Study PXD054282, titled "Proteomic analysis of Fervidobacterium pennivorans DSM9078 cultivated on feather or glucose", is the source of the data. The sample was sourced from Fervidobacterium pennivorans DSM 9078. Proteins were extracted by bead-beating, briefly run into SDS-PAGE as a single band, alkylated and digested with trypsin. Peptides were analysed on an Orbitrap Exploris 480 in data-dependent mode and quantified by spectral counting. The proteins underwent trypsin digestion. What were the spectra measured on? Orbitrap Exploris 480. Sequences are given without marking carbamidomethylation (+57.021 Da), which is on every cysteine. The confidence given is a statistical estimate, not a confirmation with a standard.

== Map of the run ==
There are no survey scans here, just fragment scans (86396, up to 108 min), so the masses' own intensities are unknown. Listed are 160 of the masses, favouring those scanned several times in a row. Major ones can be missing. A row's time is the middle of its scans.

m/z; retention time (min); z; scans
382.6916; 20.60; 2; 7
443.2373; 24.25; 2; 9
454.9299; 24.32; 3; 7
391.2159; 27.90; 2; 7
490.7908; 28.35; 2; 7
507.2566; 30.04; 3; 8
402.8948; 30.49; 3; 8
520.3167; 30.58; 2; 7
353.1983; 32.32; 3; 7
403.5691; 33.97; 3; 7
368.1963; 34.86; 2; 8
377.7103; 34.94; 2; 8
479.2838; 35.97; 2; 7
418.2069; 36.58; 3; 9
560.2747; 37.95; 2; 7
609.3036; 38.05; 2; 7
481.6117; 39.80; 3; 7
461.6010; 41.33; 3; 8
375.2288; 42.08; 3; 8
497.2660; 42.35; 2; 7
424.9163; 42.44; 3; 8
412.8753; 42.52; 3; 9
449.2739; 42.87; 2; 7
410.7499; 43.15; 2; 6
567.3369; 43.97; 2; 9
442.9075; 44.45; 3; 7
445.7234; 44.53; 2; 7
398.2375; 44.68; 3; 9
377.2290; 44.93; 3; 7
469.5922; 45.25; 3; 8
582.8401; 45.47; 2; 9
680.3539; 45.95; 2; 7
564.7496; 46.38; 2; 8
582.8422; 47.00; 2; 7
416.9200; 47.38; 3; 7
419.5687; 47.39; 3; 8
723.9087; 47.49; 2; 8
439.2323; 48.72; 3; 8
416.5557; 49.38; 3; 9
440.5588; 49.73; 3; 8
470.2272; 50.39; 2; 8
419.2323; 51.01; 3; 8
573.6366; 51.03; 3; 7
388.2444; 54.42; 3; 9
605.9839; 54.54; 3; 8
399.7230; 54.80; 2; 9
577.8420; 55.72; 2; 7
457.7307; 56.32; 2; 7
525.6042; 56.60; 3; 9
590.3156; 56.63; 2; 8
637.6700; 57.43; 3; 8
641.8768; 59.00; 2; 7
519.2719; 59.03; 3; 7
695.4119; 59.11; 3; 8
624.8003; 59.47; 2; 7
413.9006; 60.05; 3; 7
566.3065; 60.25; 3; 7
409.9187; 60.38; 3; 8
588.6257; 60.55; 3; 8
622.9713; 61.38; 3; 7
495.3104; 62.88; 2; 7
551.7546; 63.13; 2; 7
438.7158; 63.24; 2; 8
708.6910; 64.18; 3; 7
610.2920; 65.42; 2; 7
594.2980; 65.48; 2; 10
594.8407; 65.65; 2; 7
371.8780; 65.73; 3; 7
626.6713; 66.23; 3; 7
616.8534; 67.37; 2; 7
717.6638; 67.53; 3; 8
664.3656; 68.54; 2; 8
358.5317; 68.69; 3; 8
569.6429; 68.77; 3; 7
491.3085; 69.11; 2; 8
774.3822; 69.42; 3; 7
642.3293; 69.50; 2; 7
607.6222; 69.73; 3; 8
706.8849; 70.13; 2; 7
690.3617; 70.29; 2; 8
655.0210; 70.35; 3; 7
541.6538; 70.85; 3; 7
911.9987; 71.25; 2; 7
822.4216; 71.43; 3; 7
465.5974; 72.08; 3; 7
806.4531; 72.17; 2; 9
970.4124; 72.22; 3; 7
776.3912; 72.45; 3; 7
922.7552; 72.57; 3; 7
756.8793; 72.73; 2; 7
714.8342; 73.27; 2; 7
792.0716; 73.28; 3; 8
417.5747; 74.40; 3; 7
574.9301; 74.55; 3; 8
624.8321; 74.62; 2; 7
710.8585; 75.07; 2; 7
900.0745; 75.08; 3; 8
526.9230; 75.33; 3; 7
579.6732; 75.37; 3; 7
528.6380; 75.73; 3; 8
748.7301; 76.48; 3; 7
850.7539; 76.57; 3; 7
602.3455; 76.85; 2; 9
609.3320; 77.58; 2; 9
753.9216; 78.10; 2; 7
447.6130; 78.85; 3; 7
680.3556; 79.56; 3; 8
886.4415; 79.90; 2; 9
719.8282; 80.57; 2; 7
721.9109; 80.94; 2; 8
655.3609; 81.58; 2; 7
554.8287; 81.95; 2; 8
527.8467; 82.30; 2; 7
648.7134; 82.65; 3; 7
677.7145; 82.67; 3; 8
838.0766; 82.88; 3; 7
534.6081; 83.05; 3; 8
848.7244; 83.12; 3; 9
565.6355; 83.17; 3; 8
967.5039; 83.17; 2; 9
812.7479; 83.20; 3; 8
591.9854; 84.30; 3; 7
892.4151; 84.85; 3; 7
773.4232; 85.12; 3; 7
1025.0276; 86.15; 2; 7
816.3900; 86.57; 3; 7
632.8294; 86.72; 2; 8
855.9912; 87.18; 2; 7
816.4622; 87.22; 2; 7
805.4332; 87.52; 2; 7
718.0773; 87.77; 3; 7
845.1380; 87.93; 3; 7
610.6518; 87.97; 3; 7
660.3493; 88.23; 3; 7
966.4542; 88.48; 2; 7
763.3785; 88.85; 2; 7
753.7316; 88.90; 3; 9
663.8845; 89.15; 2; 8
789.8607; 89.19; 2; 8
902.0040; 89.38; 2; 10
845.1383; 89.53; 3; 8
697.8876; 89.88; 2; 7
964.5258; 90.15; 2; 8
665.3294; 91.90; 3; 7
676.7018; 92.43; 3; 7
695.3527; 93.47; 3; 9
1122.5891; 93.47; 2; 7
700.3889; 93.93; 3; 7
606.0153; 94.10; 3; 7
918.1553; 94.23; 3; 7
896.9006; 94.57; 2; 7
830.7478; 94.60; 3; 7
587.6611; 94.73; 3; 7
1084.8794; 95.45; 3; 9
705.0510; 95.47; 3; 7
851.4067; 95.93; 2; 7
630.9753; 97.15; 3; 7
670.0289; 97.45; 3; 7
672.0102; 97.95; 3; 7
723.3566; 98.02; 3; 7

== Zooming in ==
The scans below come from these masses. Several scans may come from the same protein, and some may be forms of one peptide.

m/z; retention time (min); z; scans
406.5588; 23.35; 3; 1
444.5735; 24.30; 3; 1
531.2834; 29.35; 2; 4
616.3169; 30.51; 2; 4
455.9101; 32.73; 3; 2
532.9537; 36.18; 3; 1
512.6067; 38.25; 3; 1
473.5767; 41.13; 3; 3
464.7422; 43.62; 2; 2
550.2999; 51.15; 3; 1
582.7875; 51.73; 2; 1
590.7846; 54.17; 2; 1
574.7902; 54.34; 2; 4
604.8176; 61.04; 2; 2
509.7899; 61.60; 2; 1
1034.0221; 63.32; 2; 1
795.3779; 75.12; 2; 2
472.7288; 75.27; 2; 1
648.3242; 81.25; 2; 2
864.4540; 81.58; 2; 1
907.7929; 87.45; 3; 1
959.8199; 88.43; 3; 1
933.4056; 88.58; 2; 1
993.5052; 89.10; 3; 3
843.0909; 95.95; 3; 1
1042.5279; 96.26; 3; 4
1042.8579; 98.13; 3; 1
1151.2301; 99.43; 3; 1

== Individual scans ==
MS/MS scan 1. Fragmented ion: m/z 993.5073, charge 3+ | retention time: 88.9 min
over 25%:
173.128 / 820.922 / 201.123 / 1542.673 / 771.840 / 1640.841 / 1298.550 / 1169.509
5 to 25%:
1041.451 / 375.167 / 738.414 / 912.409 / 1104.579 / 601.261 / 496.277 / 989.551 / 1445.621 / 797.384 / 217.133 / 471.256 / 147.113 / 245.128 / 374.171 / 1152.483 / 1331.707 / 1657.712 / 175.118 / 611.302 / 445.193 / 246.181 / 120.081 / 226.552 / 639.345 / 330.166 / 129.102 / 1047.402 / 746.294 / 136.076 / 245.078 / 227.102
Ranking: {"TVGNVPAVPYNPEPPDGAVDQFNNLVVR": "90%"}
Source protein: Fibronectin type-III domain-containing protein (Ferpe_1845, H9UEF3)
Ion assignments:
120.081	imm. F
136.076	imm. Y
173.128	a_2
175.118	y_1
201.123	b_2
227.102	internal PE
375.167	internal PYN
471.256	b_5
601.261	internal PYNPE
639.345	b_7
738.414	b_8
820.922	y_15++
989.551	y_8
1104.579	y_9
1331.707	y_12
1640.841	y_15

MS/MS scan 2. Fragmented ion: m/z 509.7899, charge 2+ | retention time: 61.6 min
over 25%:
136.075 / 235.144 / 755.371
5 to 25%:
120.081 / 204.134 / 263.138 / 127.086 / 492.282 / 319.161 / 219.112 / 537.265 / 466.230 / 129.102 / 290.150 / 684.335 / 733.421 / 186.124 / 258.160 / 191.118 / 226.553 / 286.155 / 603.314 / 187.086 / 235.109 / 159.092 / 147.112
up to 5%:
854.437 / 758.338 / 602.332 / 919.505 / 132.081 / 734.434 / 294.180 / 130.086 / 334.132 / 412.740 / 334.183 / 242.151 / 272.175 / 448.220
Ranking: {"VWIQPTFK": "99%"}
Source protein: Fibronectin type-III domain-containing protein (Ferpe_1845, H9UEF3)
Ion assignments:
120.081	imm. F
129.102	y_1-H2O
130.086	y_1-NH3
147.112	y_1
159.092	imm. W
258.160	a_2
286.155	b_2
294.180	y_2
492.282	y_4
602.332	y_5-H2O
603.314	y_5-NH3
733.421	y_6
919.505	y_7
Likely interfering peptide: YVAFAFDGK (2+, m/z 509.26): y_2 204.134, b_2 263.138, y_3 319.161, y_4 466.230, y_5 537.265, y_6 684.335, y_7 755.371, y_8 854.437

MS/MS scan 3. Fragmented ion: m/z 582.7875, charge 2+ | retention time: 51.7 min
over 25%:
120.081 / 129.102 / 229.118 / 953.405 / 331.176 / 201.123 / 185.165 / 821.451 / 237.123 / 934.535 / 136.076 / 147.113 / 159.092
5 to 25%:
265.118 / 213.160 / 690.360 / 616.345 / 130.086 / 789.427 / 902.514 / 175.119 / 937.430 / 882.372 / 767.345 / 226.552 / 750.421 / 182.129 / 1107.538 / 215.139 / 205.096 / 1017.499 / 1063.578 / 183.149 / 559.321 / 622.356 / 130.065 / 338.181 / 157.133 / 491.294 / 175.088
Ranking: {"FGNTEGPIW(+15.99)K": "70%"}
Source protein: Fibronectin type-III domain-containing protein (Ferpe_1845, H9UEF3), if the peptide is right
Ion assignments:
120.081	imm. F
129.102	y_1-H2O
130.086	y_1-NH3
147.113	y_1
159.092	imm. W
205.096	b_2
331.176	y_2-H2O
559.321	y_4
616.345	y_5
1017.499	y_9

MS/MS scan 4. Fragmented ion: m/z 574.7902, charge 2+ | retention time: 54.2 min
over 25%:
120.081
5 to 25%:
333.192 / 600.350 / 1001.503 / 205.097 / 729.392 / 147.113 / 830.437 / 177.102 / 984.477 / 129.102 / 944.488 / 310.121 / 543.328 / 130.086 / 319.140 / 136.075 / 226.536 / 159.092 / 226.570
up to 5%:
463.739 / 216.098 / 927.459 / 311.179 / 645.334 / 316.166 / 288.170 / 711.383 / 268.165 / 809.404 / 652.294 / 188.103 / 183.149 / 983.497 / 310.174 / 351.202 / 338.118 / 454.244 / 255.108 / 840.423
Ranking: {"FGNTEGPIWK": "99%"}
Source protein: Fibronectin type-III domain-containing protein (Ferpe_1845, H9UEF3)
Ion assignments:
120.081	imm. F
129.102	y_1-H2O
130.086	y_1-NH3
147.113	y_1
159.092	imm. W
177.102	a_2
188.103	internal NT-CO
205.097	b_2
216.098	internal NT
268.165	internal GPI
316.166	y_2-NH3
319.140	b_3
333.192	y_2
454.244	internal GPIW
463.739	y_8-H2O++
543.328	y_4
600.350	y_5
711.383	y_6-H2O
729.392	y_6
830.437	y_7
927.459	y_8-NH3
944.488	y_8
983.497	y_9-H2O
1001.503	y_9

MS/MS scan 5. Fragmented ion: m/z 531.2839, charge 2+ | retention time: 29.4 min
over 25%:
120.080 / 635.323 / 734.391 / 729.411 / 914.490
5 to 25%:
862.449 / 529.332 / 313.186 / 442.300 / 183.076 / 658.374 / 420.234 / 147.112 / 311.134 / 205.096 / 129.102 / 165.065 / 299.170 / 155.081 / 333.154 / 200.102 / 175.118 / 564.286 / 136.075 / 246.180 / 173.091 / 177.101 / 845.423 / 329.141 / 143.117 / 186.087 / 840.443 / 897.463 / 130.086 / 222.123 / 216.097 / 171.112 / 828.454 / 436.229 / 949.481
Ranking: {"FGQAESPVVK": "99%"}
Source protein: Fibronectin type-III domain-containing protein (Ferpe_1845, H9UEF3)
Ion assignments:
120.080	imm. F
129.102	y_1-H2O
130.086	y_1-NH3
147.112	y_1
177.101	a_2
186.087	internal GQ
200.102	internal QA
205.096	b_2
246.180	y_2
333.154	b_3
420.234	y_8-H2O++
442.300	y_4
529.332	y_5
658.374	y_6
729.411	y_7
840.443	y_8-NH3
914.490	y_9

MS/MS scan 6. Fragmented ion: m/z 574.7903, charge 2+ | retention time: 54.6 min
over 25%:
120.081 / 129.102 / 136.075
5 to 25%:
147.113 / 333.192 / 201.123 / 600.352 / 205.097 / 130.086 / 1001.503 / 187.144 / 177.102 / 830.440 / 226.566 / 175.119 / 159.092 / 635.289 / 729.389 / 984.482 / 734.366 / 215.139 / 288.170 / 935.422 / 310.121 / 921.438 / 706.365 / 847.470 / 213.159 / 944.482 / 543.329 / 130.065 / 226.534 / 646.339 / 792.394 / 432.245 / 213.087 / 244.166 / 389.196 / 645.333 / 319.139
The same precursor as scan 4 and at about the same time. Recurring here: scan 4's y_1, y_2, y_4, y_5, y_6, y_7, y_8 and y_9.
Ranking: {"FGNTEGPIWK": "99%"}
Source protein: Fibronectin type-III domain-containing protein (Ferpe_1845, H9UEF3)
Ion assignments:
120.081	imm. F
129.102	y_1-H2O
130.086	y_1-NH3
147.113	y_1
159.092	imm. W
177.102	a_2
205.097	b_2
319.139	b_3
333.192	y_2
543.329	y_4
600.352	y_5
729.389	y_6
830.440	y_7
944.482	y_8
984.482	y_9-NH3
1001.503	y_9

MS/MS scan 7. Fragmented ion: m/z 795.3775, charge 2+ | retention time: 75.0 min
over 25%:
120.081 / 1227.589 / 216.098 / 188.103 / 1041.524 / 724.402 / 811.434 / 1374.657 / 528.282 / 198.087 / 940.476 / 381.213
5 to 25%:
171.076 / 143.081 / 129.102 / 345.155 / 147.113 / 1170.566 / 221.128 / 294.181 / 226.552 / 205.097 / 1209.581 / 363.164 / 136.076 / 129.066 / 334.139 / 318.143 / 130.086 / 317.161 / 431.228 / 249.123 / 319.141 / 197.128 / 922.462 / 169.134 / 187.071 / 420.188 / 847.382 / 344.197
Ranking: {"NTFGETESPVFSFK": "99%"}
Source protein: Fibronectin type-III domain-containing protein (Ferpe_1845, H9UEF3)
Ion assignments:
120.081	imm. F
129.102	y_1-H2O
130.086	y_1-NH3
147.113	y_1
169.134	internal PV-CO
187.071	internal GE
188.103	a_2
197.128	internal PV
198.087	b_2-H2O
205.097	internal FG
216.098	b_2
221.128	internal TF-CO
249.123	internal TF
294.181	y_2
334.139	internal FGE
344.197	internal PVF
345.155	b_3-H2O
363.164	b_3
381.213	y_3
420.188	b_4
431.228	internal SPVF
528.282	y_4
724.402	y_6
811.434	y_7
922.462	y_8-H2O
940.476	y_8
1041.524	y_9
1170.566	y_10
1209.581	y_11-H2O
1227.589	y_11
1374.657	y_12

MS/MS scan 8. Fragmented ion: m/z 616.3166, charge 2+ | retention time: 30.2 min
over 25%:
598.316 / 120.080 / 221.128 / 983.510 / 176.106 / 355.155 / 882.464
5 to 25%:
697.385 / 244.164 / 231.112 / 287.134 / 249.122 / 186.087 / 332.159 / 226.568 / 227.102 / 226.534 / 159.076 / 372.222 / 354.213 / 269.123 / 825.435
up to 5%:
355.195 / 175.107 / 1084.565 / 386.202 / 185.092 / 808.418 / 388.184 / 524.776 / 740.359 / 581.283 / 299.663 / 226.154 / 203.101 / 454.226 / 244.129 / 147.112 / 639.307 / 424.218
Ranking: {"FTTGQVPEQPK": "99%"}
Source protein: Fibronectin type-III domain-containing protein (Ferpe_1845, H9UEF3)
Ion assignments:
120.080	imm. F
147.112	y_1
159.076	internal TG
175.107	internal TT-CO
185.092	internal TT-H2O
186.087	internal GQ
203.101	internal TT
221.128	a_2
226.154	y_2-H2O
227.102	internal PE
231.112	b_2-H2O
244.164	y_2
249.122	b_2
269.123	internal TGQ-H2O
287.134	internal TGQ
299.663	y_5++
332.159	b_3-H2O
354.213	y_3-H2O
355.195	y_3-NH3
372.222	y_3
386.202	internal TGQV
388.184	internal TTGQ
454.226	internal QVPE
598.316	y_5
697.385	y_6
808.418	y_7-NH3
825.435	y_7
882.464	y_8
983.510	y_9
1084.565	y_10

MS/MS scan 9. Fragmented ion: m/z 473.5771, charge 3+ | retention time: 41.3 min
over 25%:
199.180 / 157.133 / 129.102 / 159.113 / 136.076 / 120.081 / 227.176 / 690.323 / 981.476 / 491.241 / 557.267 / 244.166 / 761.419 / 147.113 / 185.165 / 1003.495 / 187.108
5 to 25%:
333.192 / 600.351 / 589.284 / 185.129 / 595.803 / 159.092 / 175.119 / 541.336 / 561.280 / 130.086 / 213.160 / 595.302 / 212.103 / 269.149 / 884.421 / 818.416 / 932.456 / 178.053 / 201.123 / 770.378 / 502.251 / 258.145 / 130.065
Relative to scan 6, this peptide measures about 270.14 Da heavier. Recurring here: scan 6's y_1, y_2 and y_5. Shifted by that mass: scan 6's b_3 to 589.284 (b_5 here).
Ranking: {"NRFGNTEGPIWK": "90%"}
Source protein: Fibronectin type-III domain-containing protein (Ferpe_1845, H9UEF3)
Ion assignments:
120.081	imm. F
129.102	y_1-H2O
130.086	y_1-NH3
147.113	y_1
159.092	imm. W
333.192	y_2
589.284	b_5
600.351	y_5
Likely interfering peptide: LISVANKEEWAR (3+, m/z 472.59): y_1 175.119, b_2 227.176, y_4 561.280, y_5 690.323, y_6 818.416, y_7 932.456, y_8 1003.495

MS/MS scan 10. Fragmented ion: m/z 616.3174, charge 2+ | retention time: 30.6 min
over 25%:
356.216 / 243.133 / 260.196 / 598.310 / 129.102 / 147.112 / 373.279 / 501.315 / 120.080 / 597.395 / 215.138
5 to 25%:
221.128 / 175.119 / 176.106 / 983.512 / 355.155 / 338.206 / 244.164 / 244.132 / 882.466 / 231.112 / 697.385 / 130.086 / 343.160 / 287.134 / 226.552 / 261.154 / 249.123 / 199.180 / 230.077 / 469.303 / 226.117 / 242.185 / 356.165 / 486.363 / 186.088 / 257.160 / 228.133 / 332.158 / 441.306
Same precursor as scan 8 and at about the same time. Recurring here: scan 8's b_2, y_1, y_2, y_6, y_8 and y_9.
Ranking: {"FTTGQVPEQPK": "99%"}
Source protein: Fibronectin type-III domain-containing protein (Ferpe_1845, H9UEF3)
Ion assignments:
120.080	imm. F
129.102	y_1-H2O
130.086	y_1-NH3
147.112	y_1
221.128	a_2
231.112	b_2-H2O
244.164	y_2
249.123	b_2
287.134	internal TGQ
332.158	b_3-H2O
697.385	y_6
882.466	y_8
983.512	y_9

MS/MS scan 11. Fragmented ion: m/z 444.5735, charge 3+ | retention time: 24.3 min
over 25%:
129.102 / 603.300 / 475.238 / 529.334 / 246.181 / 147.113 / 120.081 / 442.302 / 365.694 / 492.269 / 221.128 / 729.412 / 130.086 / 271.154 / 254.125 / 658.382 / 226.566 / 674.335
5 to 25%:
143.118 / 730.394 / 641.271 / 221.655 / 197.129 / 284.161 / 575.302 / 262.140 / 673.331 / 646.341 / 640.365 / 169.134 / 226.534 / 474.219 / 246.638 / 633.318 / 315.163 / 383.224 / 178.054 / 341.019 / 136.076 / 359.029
Compared with scan 5, the neutral mass is about 270.15 Da heavier. Shared peaks include that scan's y_1, y_2, y_4, y_5, y_6 and y_7. Shifted by that mass: scan 5's b_2 to 475.238 (b_4 here), b_3 to 603.300 (b_5 here).
Ranking: {"NRFGQAESPVVK": "99%"}
Source protein: Fibronectin type-III domain-containing protein (Ferpe_1845, H9UEF3)
Ion assignments:
120.081	imm. F
129.102	y_1-H2O
130.086	y_1-NH3
147.113	y_1
169.134	internal PV-CO
197.129	internal PV
221.655	y_4++
246.181	y_2
254.125	b_2-NH3
271.154	b_2
284.161	internal SPV
442.302	y_4
475.238	b_4
529.334	y_5
575.302	a_5
603.300	b_5
640.365	y_6-H2O
646.341	a_6
658.382	y_6
674.335	b_6
729.412	y_7

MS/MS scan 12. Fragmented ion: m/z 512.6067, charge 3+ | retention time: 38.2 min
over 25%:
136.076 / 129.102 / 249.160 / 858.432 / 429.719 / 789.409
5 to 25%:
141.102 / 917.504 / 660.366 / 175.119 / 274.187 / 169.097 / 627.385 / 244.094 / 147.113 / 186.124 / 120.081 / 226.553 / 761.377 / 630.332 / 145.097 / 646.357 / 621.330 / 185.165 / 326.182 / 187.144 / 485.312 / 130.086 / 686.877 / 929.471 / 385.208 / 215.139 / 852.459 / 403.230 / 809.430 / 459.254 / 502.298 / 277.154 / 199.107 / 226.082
Ranking: {"YLENVKESAVEVR": "99%"}
Source protein: Fibronectin type-III domain-containing protein (Ferpe_1845, H9UEF3)
Ion assignments:
136.076	imm. Y
175.119	y_1
226.082	internal EN-H2O
244.094	internal EN
249.160	a_2
274.187	y_2
277.154	b_2
403.230	y_3
429.719	b_7-H2O++
459.254	y_8++
502.298	y_4
621.330	y_11-H2O++
630.332	y_11++
660.366	y_6
686.877	y_12++
789.409	y_7
858.432	b_7-H2O
917.504	y_8

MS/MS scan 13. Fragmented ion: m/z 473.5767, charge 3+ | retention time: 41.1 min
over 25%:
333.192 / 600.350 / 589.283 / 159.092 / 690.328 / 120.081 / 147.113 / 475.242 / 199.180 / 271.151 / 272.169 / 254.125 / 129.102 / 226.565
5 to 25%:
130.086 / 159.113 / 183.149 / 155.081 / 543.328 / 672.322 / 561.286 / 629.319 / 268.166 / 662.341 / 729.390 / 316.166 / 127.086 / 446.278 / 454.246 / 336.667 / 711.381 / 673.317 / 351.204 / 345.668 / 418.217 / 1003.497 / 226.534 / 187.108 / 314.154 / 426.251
The same precursor as scan 9 and at about the same time. The peaks in common include scan 9's b_5, y_1, y_2 and y_5.
Ranking: {"NRFGNTEGPIWK": "99%"}
Source protein: Fibronectin type-III domain-containing protein (Ferpe_1845, H9UEF3)
Ion assignments:
120.081	imm. F
127.086	internal GP-CO
129.102	y_1-H2O
130.086	y_1-NH3
147.113	y_1
155.081	internal GP
159.092	imm. W
254.125	b_2-NH3
268.166	internal GPI
271.151	b_2
272.169	y_4++
316.166	y_2-NH3
333.192	y_2
336.667	b_6-H2O++
345.668	b_6++
418.217	b_3
446.278	y_3
454.246	internal GPIW
475.242	b_4
543.328	y_4
561.286	a_5
589.283	b_5
600.350	y_5
662.341	a_6
672.322	b_6-H2O
690.328	b_6
711.381	y_6-H2O
729.390	y_6

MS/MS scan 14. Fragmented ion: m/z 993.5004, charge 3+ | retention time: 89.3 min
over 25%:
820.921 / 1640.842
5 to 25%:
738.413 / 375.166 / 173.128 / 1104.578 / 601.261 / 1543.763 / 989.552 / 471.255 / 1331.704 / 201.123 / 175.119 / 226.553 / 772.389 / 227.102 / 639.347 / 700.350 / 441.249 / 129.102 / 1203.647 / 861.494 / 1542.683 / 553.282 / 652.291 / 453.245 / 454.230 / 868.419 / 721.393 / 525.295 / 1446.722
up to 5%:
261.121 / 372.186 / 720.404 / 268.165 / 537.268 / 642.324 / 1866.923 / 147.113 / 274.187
Same precursor as scan 1 and at about the same time. The peaks in common include that scan's b_7, b_8, y_1, y_8, y_9, y_12, y_15 and y_15++.
Ranking: {"TVGNVPAVPYNPEPPDGAVDQFNNLVVR": "99%"}
Source protein: Fibronectin type-III domain-containing protein (Ferpe_1845, H9UEF3)
Ion assignments:
173.128	a_2
175.119	y_1
201.123	b_2
227.102	internal PE
261.121	internal PY
268.165	internal VPA
274.187	y_2
372.186	b_4
375.166	internal PYN
453.245	b_5-H2O
454.230	b_5-NH3
471.255	b_5
537.268	internal PPDGAV
601.261	internal PYNPE
639.347	b_7
642.324	internal PAVPYN
720.404	b_8-H2O
721.393	b_8-NH3
738.413	b_8
772.389	y_14++
820.921	y_15++
861.494	y_7
989.552	y_8
1104.578	y_9
1203.647	y_10
1331.704	y_12
1446.722	y_13
1640.842	y_15
1866.923	y_17

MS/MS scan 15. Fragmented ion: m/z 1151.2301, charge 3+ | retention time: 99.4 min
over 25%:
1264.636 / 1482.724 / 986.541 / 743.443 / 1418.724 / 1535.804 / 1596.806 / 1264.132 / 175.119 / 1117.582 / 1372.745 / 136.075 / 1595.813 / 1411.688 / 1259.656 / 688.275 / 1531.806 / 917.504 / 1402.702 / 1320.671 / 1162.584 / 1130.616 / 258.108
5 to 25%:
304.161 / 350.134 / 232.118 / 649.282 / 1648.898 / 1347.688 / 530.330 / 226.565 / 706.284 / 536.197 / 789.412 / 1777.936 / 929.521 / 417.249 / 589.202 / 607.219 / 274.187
Against scan 12, the neutral mass is about 1915.87 Da heavier. Shared peaks include scan 12's y_1, y_2, y_7 and y_8.
Ranking: {"ADAYDLYLGFSEDTLELYLENVKESAVEVR": "99%"}
Source protein: Fibronectin type-III domain-containing protein (Ferpe_1845, H9UEF3)
Ion assignments:
136.075	imm. Y
175.119	y_1
258.108	b_3
274.187	y_2
350.134	internal DAY
536.197	b_5
649.282	b_6
789.412	y_7
917.504	y_8
1130.616	y_10
1259.656	y_11
1264.132	y_22++
1264.636	y_22++ iso1
1320.671	y_23++
1372.745	y_12
1535.804	y_13
1648.898	y_14
1777.936	y_15

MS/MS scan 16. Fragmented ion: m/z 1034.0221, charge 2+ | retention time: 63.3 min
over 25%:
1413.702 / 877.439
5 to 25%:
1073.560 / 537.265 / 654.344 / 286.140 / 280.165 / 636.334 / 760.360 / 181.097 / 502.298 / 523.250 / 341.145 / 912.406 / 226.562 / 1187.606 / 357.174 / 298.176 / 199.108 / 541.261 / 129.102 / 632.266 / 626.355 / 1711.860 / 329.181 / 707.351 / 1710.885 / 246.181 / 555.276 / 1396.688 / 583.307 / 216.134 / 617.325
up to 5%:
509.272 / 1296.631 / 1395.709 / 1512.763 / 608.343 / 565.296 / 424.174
Ranking: {"IGDAPTVPENPVPYDGAQKV": "99%"}
Source protein: Fibronectin type-III domain-containing protein (Ferpe_1845, H9UEF3)
Ion assignments:
181.097	internal PT-H2O
199.108	internal PT
246.181	y_2
280.165	internal PTV-H2O
286.140	b_3
298.176	internal PTV
329.181	a_4
341.145	internal PEN
357.174	b_4
502.298	y_5
537.265	b_6-H2O
555.276	b_6
617.325	y_6
632.266	internal PYDGAQ
636.334	b_7-H2O
654.344	b_7
707.351	y_13++
877.439	y_8
1073.560	y_10
1187.606	y_11
1396.688	y_13-NH3
1413.702	y_13
1512.763	y_14
1710.885	y_16

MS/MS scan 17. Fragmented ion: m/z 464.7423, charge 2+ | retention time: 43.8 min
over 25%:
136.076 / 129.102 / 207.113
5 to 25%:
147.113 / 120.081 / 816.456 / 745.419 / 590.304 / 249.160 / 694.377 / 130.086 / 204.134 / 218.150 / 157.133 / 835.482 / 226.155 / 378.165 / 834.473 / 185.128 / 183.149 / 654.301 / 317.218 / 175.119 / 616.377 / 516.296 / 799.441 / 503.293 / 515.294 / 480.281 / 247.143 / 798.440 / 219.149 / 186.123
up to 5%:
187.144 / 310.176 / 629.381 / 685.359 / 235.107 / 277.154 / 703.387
Ranking: {"AYDVYLGK": "99%"}
Source protein: Fibronectin type-III domain-containing protein (Ferpe_1845, H9UEF3)
Ion assignments:
129.102	y_1-H2O
130.086	y_1-NH3
136.076	imm. Y
147.113	y_1
186.123	y_2-H2O
204.134	y_2
207.113	a_2
235.107	b_2
317.218	y_3
378.165	internal YDV
480.281	y_4
694.377	y_6

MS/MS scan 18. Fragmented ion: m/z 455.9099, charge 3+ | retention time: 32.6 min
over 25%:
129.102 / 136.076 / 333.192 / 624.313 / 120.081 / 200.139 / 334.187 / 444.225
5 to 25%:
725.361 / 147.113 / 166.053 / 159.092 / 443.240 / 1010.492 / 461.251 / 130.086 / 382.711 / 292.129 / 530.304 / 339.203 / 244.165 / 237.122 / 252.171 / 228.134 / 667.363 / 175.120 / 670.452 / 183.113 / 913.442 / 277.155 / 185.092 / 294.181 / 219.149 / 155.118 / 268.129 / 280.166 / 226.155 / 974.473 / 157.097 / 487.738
Ranking: {"NLKPSTTYQWK": "99%"}
Source protein: Fibronectin type-III domain-containing protein (Ferpe_1845, H9UEF3)
Ion assignments:
129.102	y_1-H2O
130.086	y_1-NH3
136.076	imm. Y
147.113	y_1
157.097	internal PS-CO
159.092	imm. W
185.092	internal PS
200.139	a_2
226.155	internal KP
228.134	b_2
292.129	internal YQ
333.192	y_2
339.203	b_3-NH3
443.240	y_3-H2O
444.225	y_3-NH3
461.251	y_3
624.313	y_4
725.361	y_5
913.442	y_7
1010.492	y_8

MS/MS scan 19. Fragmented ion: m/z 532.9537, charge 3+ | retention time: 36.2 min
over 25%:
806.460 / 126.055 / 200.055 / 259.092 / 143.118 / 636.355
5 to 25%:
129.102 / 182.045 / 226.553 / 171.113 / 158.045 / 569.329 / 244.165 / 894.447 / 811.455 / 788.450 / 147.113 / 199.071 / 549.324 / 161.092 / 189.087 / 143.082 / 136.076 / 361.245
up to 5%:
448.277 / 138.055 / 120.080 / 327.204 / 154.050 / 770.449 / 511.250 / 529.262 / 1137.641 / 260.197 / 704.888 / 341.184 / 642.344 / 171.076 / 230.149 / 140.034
Ranking: {"STGDVPTKPELVEPK": "80%"}
Source protein: Fibronectin type-III domain-containing protein (Ferpe_1845, H9UEF3), if the peptide is right
Ion assignments:
129.102	y_1-H2O
147.113	y_1
161.092	a_2
171.076	b_2-H2O
189.087	b_2
244.165	y_2
569.329	y_10++
704.888	y_13++
811.455	y_7
1137.641	y_10

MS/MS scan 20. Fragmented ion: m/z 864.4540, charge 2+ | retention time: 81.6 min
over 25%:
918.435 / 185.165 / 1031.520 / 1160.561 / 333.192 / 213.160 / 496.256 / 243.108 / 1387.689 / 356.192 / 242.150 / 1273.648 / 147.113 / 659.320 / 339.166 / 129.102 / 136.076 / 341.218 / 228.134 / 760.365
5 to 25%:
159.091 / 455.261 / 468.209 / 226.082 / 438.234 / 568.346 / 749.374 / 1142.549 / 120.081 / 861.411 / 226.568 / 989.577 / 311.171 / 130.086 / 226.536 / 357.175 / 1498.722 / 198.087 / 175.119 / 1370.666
Ranking: {"VLQNLELGTTYYWK": "99%"}
Source protein: Fibronectin type-III domain-containing protein (Ferpe_1845, H9UEF3)
Ion assignments:
129.102	y_1-H2O
130.086	y_1-NH3
136.076	imm. Y
147.113	y_1
159.091	imm. W
185.165	a_2
213.160	b_2
228.134	internal NL
242.150	internal LQ
243.108	internal QN
333.192	y_2
339.166	internal NLE-H2O
341.218	b_3
356.192	internal LQN
357.175	internal NLE
438.234	b_4-NH3
455.261	b_4
496.256	y_3
568.346	b_5
659.320	y_4
749.374	y_12-H2O++
760.365	y_5
861.411	y_6
918.435	y_7
1031.520	y_8
1142.549	y_9-H2O
1160.561	y_9
1273.648	y_10
1370.666	y_11-NH3
1387.689	y_11
1498.722	y_12-NH3

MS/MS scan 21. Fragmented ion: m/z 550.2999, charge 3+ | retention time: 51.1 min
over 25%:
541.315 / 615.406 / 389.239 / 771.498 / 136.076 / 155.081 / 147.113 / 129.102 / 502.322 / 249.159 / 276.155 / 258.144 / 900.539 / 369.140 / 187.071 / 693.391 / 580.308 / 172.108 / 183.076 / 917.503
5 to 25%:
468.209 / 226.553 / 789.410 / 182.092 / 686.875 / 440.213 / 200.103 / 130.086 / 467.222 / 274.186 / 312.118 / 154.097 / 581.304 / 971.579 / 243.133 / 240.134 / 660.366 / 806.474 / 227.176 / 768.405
Compared with scan 12, this peptide measures about 113.08 Da heavier. Shared peaks include scan 12's y_2, y_6, y_7, y_8 and y_12++.
Ranking: {"LYLENVKESAVEVR": "85%", "ELQELKRAYEIEK": "5%"}
The evidence is split between these peptides.
Source protein: Fibronectin type-III domain-containing protein (Ferpe_1845, H9UEF3)
Ion assignments (best match):
136.076	imm. Y
249.159	a_2
274.186	y_2
660.366	y_6
686.875	y_12++
768.405	y_13++
789.410	y_7
917.503	y_8

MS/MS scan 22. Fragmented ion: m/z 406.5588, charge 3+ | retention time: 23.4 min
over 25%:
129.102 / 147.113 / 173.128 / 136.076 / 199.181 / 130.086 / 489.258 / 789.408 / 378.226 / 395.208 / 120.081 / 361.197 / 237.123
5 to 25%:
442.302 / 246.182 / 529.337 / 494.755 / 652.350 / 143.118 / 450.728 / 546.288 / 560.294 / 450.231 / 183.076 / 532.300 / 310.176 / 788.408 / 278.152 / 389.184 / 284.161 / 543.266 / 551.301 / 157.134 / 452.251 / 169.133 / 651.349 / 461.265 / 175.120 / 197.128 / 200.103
Relative to scan 11, the neutral mass is about 114.04 Da lighter. Recurring here: that scan's y_1, y_2, y_4 and y_5. Shifted by that mass: that scan's b_4 to 361.197 (b_3 here), b_5 to 489.258 (b_4 here), b_6 to 560.294 (b_5 here).
Ranking: {"RFGQAESPVVK": "99%"}
Source protein: Fibronectin type-III domain-containing protein (Ferpe_1845, H9UEF3)
Ion assignments:
120.081	imm. F
129.102	y_1-H2O
130.086	y_1-NH3
147.113	y_1
173.128	y_3++
246.182	y_2
284.161	internal SPV
361.197	b_3
442.302	y_4
461.265	a_4
489.258	b_4
529.337	y_5
532.300	a_5
543.266	b_5-NH3
560.294	b_5

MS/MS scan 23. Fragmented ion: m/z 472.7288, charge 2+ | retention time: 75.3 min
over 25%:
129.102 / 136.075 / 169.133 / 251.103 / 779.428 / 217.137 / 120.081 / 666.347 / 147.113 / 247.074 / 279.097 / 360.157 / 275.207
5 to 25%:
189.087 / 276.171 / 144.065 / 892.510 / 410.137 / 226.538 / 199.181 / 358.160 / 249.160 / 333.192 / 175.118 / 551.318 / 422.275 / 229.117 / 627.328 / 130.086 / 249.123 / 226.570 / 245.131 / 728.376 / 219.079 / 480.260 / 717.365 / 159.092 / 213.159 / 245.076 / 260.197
Ranking: {"DTTFFWK": "95%"}
Source protein: Fibronectin type-III domain-containing protein (Ferpe_1845, H9UEF3)
Ion assignments:
120.081	imm. F
129.102	y_1-H2O
130.086	y_1-NH3
147.113	y_1
159.092	imm. W
189.087	a_2
333.192	y_2
480.260	y_3
627.328	y_4
728.376	y_5

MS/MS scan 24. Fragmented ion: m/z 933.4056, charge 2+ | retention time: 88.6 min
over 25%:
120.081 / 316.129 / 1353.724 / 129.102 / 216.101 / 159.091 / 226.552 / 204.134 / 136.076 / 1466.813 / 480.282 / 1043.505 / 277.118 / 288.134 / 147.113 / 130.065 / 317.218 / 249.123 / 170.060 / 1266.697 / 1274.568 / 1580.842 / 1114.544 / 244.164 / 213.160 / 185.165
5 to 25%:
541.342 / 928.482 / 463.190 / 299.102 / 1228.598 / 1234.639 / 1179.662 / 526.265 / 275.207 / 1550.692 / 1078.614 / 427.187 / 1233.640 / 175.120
Compared with scan 17, this peptide measures about 937.33 Da heavier. Shared peaks include that scan's y_1, y_2, y_3 and y_4.
Ranking: {"WEFECADAYDVYLGK": "99%"}
Source protein: Fibronectin type-III domain-containing protein (Ferpe_1845, H9UEF3)
Ion assignments:
120.081	imm. F
129.102	y_1-H2O
136.076	imm. Y
147.113	y_1
159.091	imm. W
204.134	y_2
249.123	internal EF-CO
277.118	internal EF
288.134	a_2
316.129	b_2
317.218	y_3
480.282	y_4
928.482	y_8
1043.505	y_9
1114.544	y_10
1274.568	y_11
1550.692	y_13

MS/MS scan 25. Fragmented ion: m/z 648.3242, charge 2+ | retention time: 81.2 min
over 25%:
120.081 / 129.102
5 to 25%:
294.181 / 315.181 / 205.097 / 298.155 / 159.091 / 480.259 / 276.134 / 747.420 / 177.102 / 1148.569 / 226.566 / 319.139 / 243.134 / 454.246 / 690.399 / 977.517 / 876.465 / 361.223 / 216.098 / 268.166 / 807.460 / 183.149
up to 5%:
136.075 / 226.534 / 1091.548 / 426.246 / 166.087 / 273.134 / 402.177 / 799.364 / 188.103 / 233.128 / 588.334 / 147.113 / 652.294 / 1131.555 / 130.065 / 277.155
Compared with scan 6, the neutral mass is about 147.07 Da heavier. Shared peaks include that scan's b_2 and b_3. Shifted by that mass: scan 6's y_1 to 294.181 (y_2 here), y_2 to 480.259 (y_3 here), y_4 to 690.399 (y_5 here), y_5 to 747.420 (y_6 here), y_6 to 876.465 (y_7 here).
Ranking: {"FGNTEGPIWKF": "99%"}
Source protein: Fibronectin type-III domain-containing protein (Ferpe_1845, H9UEF3)
Ion assignments:
120.081	imm. F
159.091	imm. W
166.087	y_1
177.102	a_2
188.103	internal NT-CO
205.097	b_2
216.098	internal NT
268.166	internal GPI
277.155	y_2-NH3
294.181	y_2
315.181	internal WK
319.139	b_3
402.177	b_4-H2O
454.246	internal GPIW
480.259	y_3
690.399	y_5
747.420	y_6
799.364	b_8-NH3
876.465	y_7
977.517	y_8
1091.548	y_9
1131.555	y_10-NH3
1148.569	y_10

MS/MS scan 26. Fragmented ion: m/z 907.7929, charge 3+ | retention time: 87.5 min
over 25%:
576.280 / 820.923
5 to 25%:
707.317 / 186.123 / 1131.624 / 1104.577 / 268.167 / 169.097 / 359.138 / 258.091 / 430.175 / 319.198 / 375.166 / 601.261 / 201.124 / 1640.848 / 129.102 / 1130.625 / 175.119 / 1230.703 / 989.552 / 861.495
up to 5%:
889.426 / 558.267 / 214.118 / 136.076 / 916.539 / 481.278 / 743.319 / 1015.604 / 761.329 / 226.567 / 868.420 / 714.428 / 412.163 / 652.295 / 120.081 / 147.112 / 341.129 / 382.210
Compared with scan 14, this peptide measures about 257.12 Da lighter. Shared peaks include scan 14's y_1, y_7, y_8, y_9, y_15 and y_15++. Moved by the same mass: that scan's b_8 to 481.278 (b_5 here).
Ranking: {"NVPAVPYNPEPPDGAVDQFNNLVVR": "90%"}
Source protein: Fibronectin type-III domain-containing protein (Ferpe_1845, H9UEF3)
Ion assignments:
120.081	imm. F
136.076	imm. Y
175.119	y_1
186.123	a_2
214.118	b_2
268.167	internal VPA
375.166	internal PYN
382.210	b_4
481.278	b_5
601.261	internal PYNPE
714.428	y_6
820.923	y_15++
861.495	y_7
989.552	y_8
1104.577	y_9
1640.848	y_15

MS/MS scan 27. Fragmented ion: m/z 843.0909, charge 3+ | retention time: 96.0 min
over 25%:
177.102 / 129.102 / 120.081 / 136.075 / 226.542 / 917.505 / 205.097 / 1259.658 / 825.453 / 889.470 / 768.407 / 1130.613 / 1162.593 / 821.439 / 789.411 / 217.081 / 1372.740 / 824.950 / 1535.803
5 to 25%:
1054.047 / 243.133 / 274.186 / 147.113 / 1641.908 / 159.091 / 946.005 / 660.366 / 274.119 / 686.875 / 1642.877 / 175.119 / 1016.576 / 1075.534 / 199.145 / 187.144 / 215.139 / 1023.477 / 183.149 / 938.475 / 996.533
Compared with scan 21, the neutral mass is about 878.37 Da heavier. Recurring here: that scan's y_2, y_6, y_7, y_8, y_12++ and y_13++.
Ranking: {"GFSEDTLELYLENVKESAVEVR": "99%"}
Source protein: Fibronectin type-III domain-containing protein (Ferpe_1845, H9UEF3)
Ion assignments:
120.081	imm. F
136.075	imm. Y
175.119	y_1
177.102	a_2
187.144	internal TL-CO
205.097	b_2
215.139	internal TL
217.081	internal SE
243.133	internal LE
274.119	b_3-H2O
274.186	y_2
660.366	y_6
686.875	y_12++
768.407	y_13++
789.411	y_7
824.950	y_14++
825.453	y_14++ iso1
889.470	y_15++
917.505	y_8
946.005	y_16++
996.533	y_17++
1016.576	y_9
1054.047	y_18++
1130.613	y_10
1259.658	y_11
1372.740	y_12
1535.803	y_13

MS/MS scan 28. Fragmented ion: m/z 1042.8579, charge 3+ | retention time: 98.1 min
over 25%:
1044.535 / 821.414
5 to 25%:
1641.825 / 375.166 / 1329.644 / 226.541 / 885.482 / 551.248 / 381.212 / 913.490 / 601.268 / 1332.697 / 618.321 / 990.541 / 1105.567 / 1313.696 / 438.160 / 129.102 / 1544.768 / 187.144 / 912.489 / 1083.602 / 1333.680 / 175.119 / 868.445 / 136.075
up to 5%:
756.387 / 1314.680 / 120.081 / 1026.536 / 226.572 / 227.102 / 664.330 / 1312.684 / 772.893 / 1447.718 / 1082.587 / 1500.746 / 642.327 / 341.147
Ranking: {"FTVGNVPAVPYNPEPPDGAVDQFNN(+0.98)LVVR": "30%", "FTVGNVPAVPYNPEPPDGAVDQFN(+0.98)NLVVR": "30%", "FTVGNVPAVPYNPEPPDGAVDQ(+0.98)FNNLVVR": "30%"}
Too few site-determining ions to place the modification firmly.
Source protein: Fibronectin type-III domain-containing protein (Ferpe_1845, H9UEF3)
Ion assignments (best match):
120.081	imm. F
136.075	imm. Y
175.119	y_1
341.147	internal NPE
375.166	internal PYN
618.321	b_6
642.327	internal PAVPYN
772.893	y_14++
821.414	y_15++
868.445	b_9-NH3
885.482	b_9
990.541	y_8
1105.567	y_9
1314.680	y_12-H2O
1332.697	y_12
1447.718	y_13
1544.768	y_14
1641.825	y_15

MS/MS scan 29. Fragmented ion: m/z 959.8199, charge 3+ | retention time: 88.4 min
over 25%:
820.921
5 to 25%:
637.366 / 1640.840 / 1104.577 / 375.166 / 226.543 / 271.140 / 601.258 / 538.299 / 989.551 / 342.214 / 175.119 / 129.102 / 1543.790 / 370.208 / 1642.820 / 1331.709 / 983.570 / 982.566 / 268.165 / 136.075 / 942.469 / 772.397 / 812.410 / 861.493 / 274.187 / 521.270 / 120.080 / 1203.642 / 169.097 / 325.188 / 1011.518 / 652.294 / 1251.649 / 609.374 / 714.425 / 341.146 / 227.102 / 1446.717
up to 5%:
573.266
Compared with scan 14, this peptide measures about 101.04 Da lighter. Shared peaks include scan 14's y_7, y_8, y_9, y_10, y_12, y_14++, y_15 and y_15++. Shifted by that mass: that scan's b_4 to 271.140 (b_3 here), b_5 to 370.208 (b_4 here), b_7 to 538.299 (b_6 here), b_8 to 637.366 (b_7 here).
Ranking: {"VGNVPAVPYNPEPPDGAVDQFNNLVVR": "99%"}
Source protein: Fibronectin type-III domain-containing protein (Ferpe_1845, H9UEF3)
Ion assignments:
120.080	imm. F
129.102	a_2
136.075	imm. Y
169.097	internal PA
175.119	y_1
227.102	internal PE
268.165	internal VPA
271.140	b_3
274.187	y_2
341.146	internal NPE
342.214	a_4
370.208	b_4
375.166	internal PYN
521.270	b_6-NH3
538.299	b_6
601.258	internal PYNPE
609.374	a_7
637.366	b_7
714.425	y_6
772.397	y_14++
812.410	y_15-NH3++
820.921	y_15++
861.493	y_7
989.551	y_8
1011.518	b_10
1104.577	y_9
1203.642	y_10
1331.709	y_12
1543.790	y_14
1640.840	y_15

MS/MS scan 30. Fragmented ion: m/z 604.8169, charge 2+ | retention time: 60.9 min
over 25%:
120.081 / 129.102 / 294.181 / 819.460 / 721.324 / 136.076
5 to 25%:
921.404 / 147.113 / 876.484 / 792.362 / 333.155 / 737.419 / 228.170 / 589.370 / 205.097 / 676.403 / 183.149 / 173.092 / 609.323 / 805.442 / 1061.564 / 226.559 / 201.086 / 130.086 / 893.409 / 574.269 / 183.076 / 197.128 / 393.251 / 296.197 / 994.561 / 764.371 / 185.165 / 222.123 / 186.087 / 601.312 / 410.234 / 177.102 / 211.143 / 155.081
Against scan 5, this peptide measures about 147.07 Da heavier. Shared peaks include scan 5's b_2 and b_3. Moved by the same mass: scan 5's y_1 to 294.181 (y_2 here), y_2 to 393.251 (y_3 here), y_4 to 589.370 (y_5 here), y_5 to 676.403 (y_6 here), y_6 to 805.442 (y_7 here).
Ranking: {"FGQAESPVVKF": "99%"}
Source protein: Fibronectin type-III domain-containing protein (Ferpe_1845, H9UEF3)
Ion assignments:
120.081	imm. F
177.102	a_2
205.097	b_2
294.181	y_2
296.197	internal PVV
333.155	b_3
393.251	y_3
589.370	y_5
676.403	y_6
805.442	y_7
876.484	y_8
1061.564	y_10

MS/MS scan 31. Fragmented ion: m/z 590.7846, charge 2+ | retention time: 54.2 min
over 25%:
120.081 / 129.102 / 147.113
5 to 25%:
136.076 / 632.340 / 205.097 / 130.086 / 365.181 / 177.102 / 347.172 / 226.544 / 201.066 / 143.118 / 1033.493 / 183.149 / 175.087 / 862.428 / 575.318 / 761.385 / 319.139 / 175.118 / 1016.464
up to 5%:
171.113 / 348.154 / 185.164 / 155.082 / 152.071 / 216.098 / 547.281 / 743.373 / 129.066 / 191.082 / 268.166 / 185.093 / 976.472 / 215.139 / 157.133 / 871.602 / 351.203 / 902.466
Compared with scan 6, this peptide measures about 31.99 Da heavier. Shared peaks include that scan's b_2, b_3 and y_1. Moved by the same mass: scan 6's y_2 to 365.181, y_4 to 575.318, y_5 to 632.340, y_6 to 761.385, y_7 to 862.428.
Ranking: {"FGNTEGPIW(+31.99)K": "90%"}
Source protein: Fibronectin type-III domain-containing protein (Ferpe_1845, H9UEF3)
Ion assignments:
120.081	imm. F
129.102	y_1-H2O
130.086	y_1-NH3
147.113	y_1
155.082	internal GP
177.102	a_2
205.097	b_2
216.098	internal NT
268.166	internal GPI
319.139	b_3
347.172	y_2-H2O
348.154	y_2-NH3
365.181	y_2
575.318	y_4
632.340	y_5
743.373	y_6-H2O
761.385	y_6
862.428	y_7
976.472	y_8
1033.493	y_9

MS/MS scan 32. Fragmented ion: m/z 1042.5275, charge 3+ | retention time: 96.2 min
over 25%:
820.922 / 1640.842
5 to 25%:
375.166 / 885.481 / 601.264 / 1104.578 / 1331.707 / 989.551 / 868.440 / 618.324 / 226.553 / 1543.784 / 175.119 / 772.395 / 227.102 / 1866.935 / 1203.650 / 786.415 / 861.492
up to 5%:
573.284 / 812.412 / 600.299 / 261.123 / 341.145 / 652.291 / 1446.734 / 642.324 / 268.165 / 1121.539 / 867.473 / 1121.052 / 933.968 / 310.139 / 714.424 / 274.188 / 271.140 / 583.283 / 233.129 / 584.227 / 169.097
Compared with scan 1, this peptide measures about 147.06 Da heavier. The peaks in common include that scan's y_1, y_8, y_9, y_12, y_15 and y_15++. Moved by the same mass: that scan's b_5 to 618.324 (b_6 here), b_7 to 786.415 (b_8 here), b_8 to 885.481 (b_9 here).
Ranking: {"FTVGNVPAVPYNPEPPDGAVDQFNNLVVR": "99%"}
Source protein: Fibronectin type-III domain-containing protein (Ferpe_1845, H9UEF3)
Ion assignments:
169.097	internal PA
175.119	y_1
227.102	internal PE
233.129	internal PY-CO
261.123	internal PY
268.165	internal VPA
271.140	internal VGN
274.188	y_2
310.139	internal PPD
341.145	internal NPE
375.166	internal PYN
601.264	internal PYNPE
618.324	b_6
642.324	internal PAVPYN
714.424	y_6
772.395	y_14++
786.415	b_8
812.412	y_15-NH3++
820.922	y_15++
861.492	y_7
867.473	b_9-H2O
885.481	b_9
933.968	y_17++
989.551	y_8
1104.578	y_9
1121.052	y_20++
1203.650	y_10
1331.707	y_12
1446.734	y_13
1543.784	y_14
1640.842	y_15
1866.935	y_17

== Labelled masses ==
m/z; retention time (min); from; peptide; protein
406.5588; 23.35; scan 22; RFGQAESPVVK; Fibronectin type-III domain-containing protein (H9UEF3)
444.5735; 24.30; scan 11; NRFGQAESPVVK; Fibronectin type-III domain-containing protein (H9UEF3)
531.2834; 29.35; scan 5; FGQAESPVVK; Fibronectin type-III domain-containing protein (H9UEF3)
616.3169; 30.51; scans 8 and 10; FTTGQVPEQPK; Fibronectin type-III domain-containing protein (H9UEF3)
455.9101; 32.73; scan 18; NLKPSTTYQWK; Fibronectin type-III domain-containing protein (H9UEF3)
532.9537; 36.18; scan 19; STGDVPTKPELVEPK (uncertain); Fibronectin type-III domain-containing protein (H9UEF3), if the peptide is right
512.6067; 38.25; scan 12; YLENVKESAVEVR; Fibronectin type-III domain-containing protein (H9UEF3)
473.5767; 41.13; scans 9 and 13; NRFGNTEGPIWK; Fibronectin type-III domain-containing protein (H9UEF3)
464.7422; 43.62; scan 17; AYDVYLGK; Fibronectin type-III domain-containing protein (H9UEF3)
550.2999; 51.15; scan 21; LYLENVKESAVEVR; Fibronectin type-III domain-containing protein (H9UEF3)
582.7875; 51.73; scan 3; FGNTEGPIW(+15.99)K (uncertain); Fibronectin type-III domain-containing protein (H9UEF3), if the peptide is right
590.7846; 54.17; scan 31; FGNTEGPIW(+31.99)K; Fibronectin type-III domain-containing protein (H9UEF3)
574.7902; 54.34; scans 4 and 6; FGNTEGPIWK; Fibronectin type-III domain-containing protein (H9UEF3)
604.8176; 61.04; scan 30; FGQAESPVVKF; Fibronectin type-III domain-containing protein (H9UEF3)
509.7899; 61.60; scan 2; VWIQPTFK; Fibronectin type-III domain-containing protein (H9UEF3)
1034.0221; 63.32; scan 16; IGDAPTVPENPVPYDGAQKV; Fibronectin type-III domain-containing protein (H9UEF3)
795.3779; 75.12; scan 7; NTFGETESPVFSFK; Fibronectin type-III domain-containing protein (H9UEF3)
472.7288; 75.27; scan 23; DTTFFWK; Fibronectin type-III domain-containing protein (H9UEF3)
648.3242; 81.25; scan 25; FGNTEGPIWKF; Fibronectin type-III domain-containing protein (H9UEF3)
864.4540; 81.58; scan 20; VLQNLELGTTYYWK; Fibronectin type-III domain-containing protein (H9UEF3)
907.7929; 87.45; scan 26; NVPAVPYNPEPPDGAVDQFNNLVVR; Fibronectin type-III domain-containing protein (H9UEF3)
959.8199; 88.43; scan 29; VGNVPAVPYNPEPPDGAVDQFNNLVVR; Fibronectin type-III domain-containing protein (H9UEF3)
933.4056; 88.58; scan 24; WEFECADAYDVYLGK; Fibronectin type-III domain-containing protein (H9UEF3)
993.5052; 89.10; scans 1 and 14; TVGNVPAVPYNPEPPDGAVDQFNNLVVR; Fibronectin type-III domain-containing protein (H9UEF3)
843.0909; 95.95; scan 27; GFSEDTLELYLENVKESAVEVR; Fibronectin type-III domain-containing protein (H9UEF3)
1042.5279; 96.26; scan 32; FTVGNVPAVPYNPEPPDGAVDQFNNLVVR; Fibronectin type-III domain-containing protein (H9UEF3)
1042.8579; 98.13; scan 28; FTVGNVPAVPYNPEPPDGAVDQFNN(+0.98)LVVR (site uncertain); Fibronectin type-III domain-containing protein (H9UEF3)
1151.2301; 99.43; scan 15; ADAYDLYLGFSEDTLELYLENVKESAVEVR; Fibronectin type-III domain-containing protein (H9UEF3)

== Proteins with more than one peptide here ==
- Scans 1, 2, 4, 5, 6, 7, 8, 9, 10, 11, 12, 13, 14, 15, 16, 17, 18, 20, 21, 22, 23, 24, 25, 26, 27, 28, 29, 30, 31 and 32: 24 peptides of Fibronectin type-III domain-containing protein (Ferpe_1845, H9UEF3). These scans cover residues 253-263, 268-301, 389-396, 436-442, 488-502, 520-533, 538-578, 584-613 and 629-651 of its 1131 residues. Scans 3 and 19 may belong here too.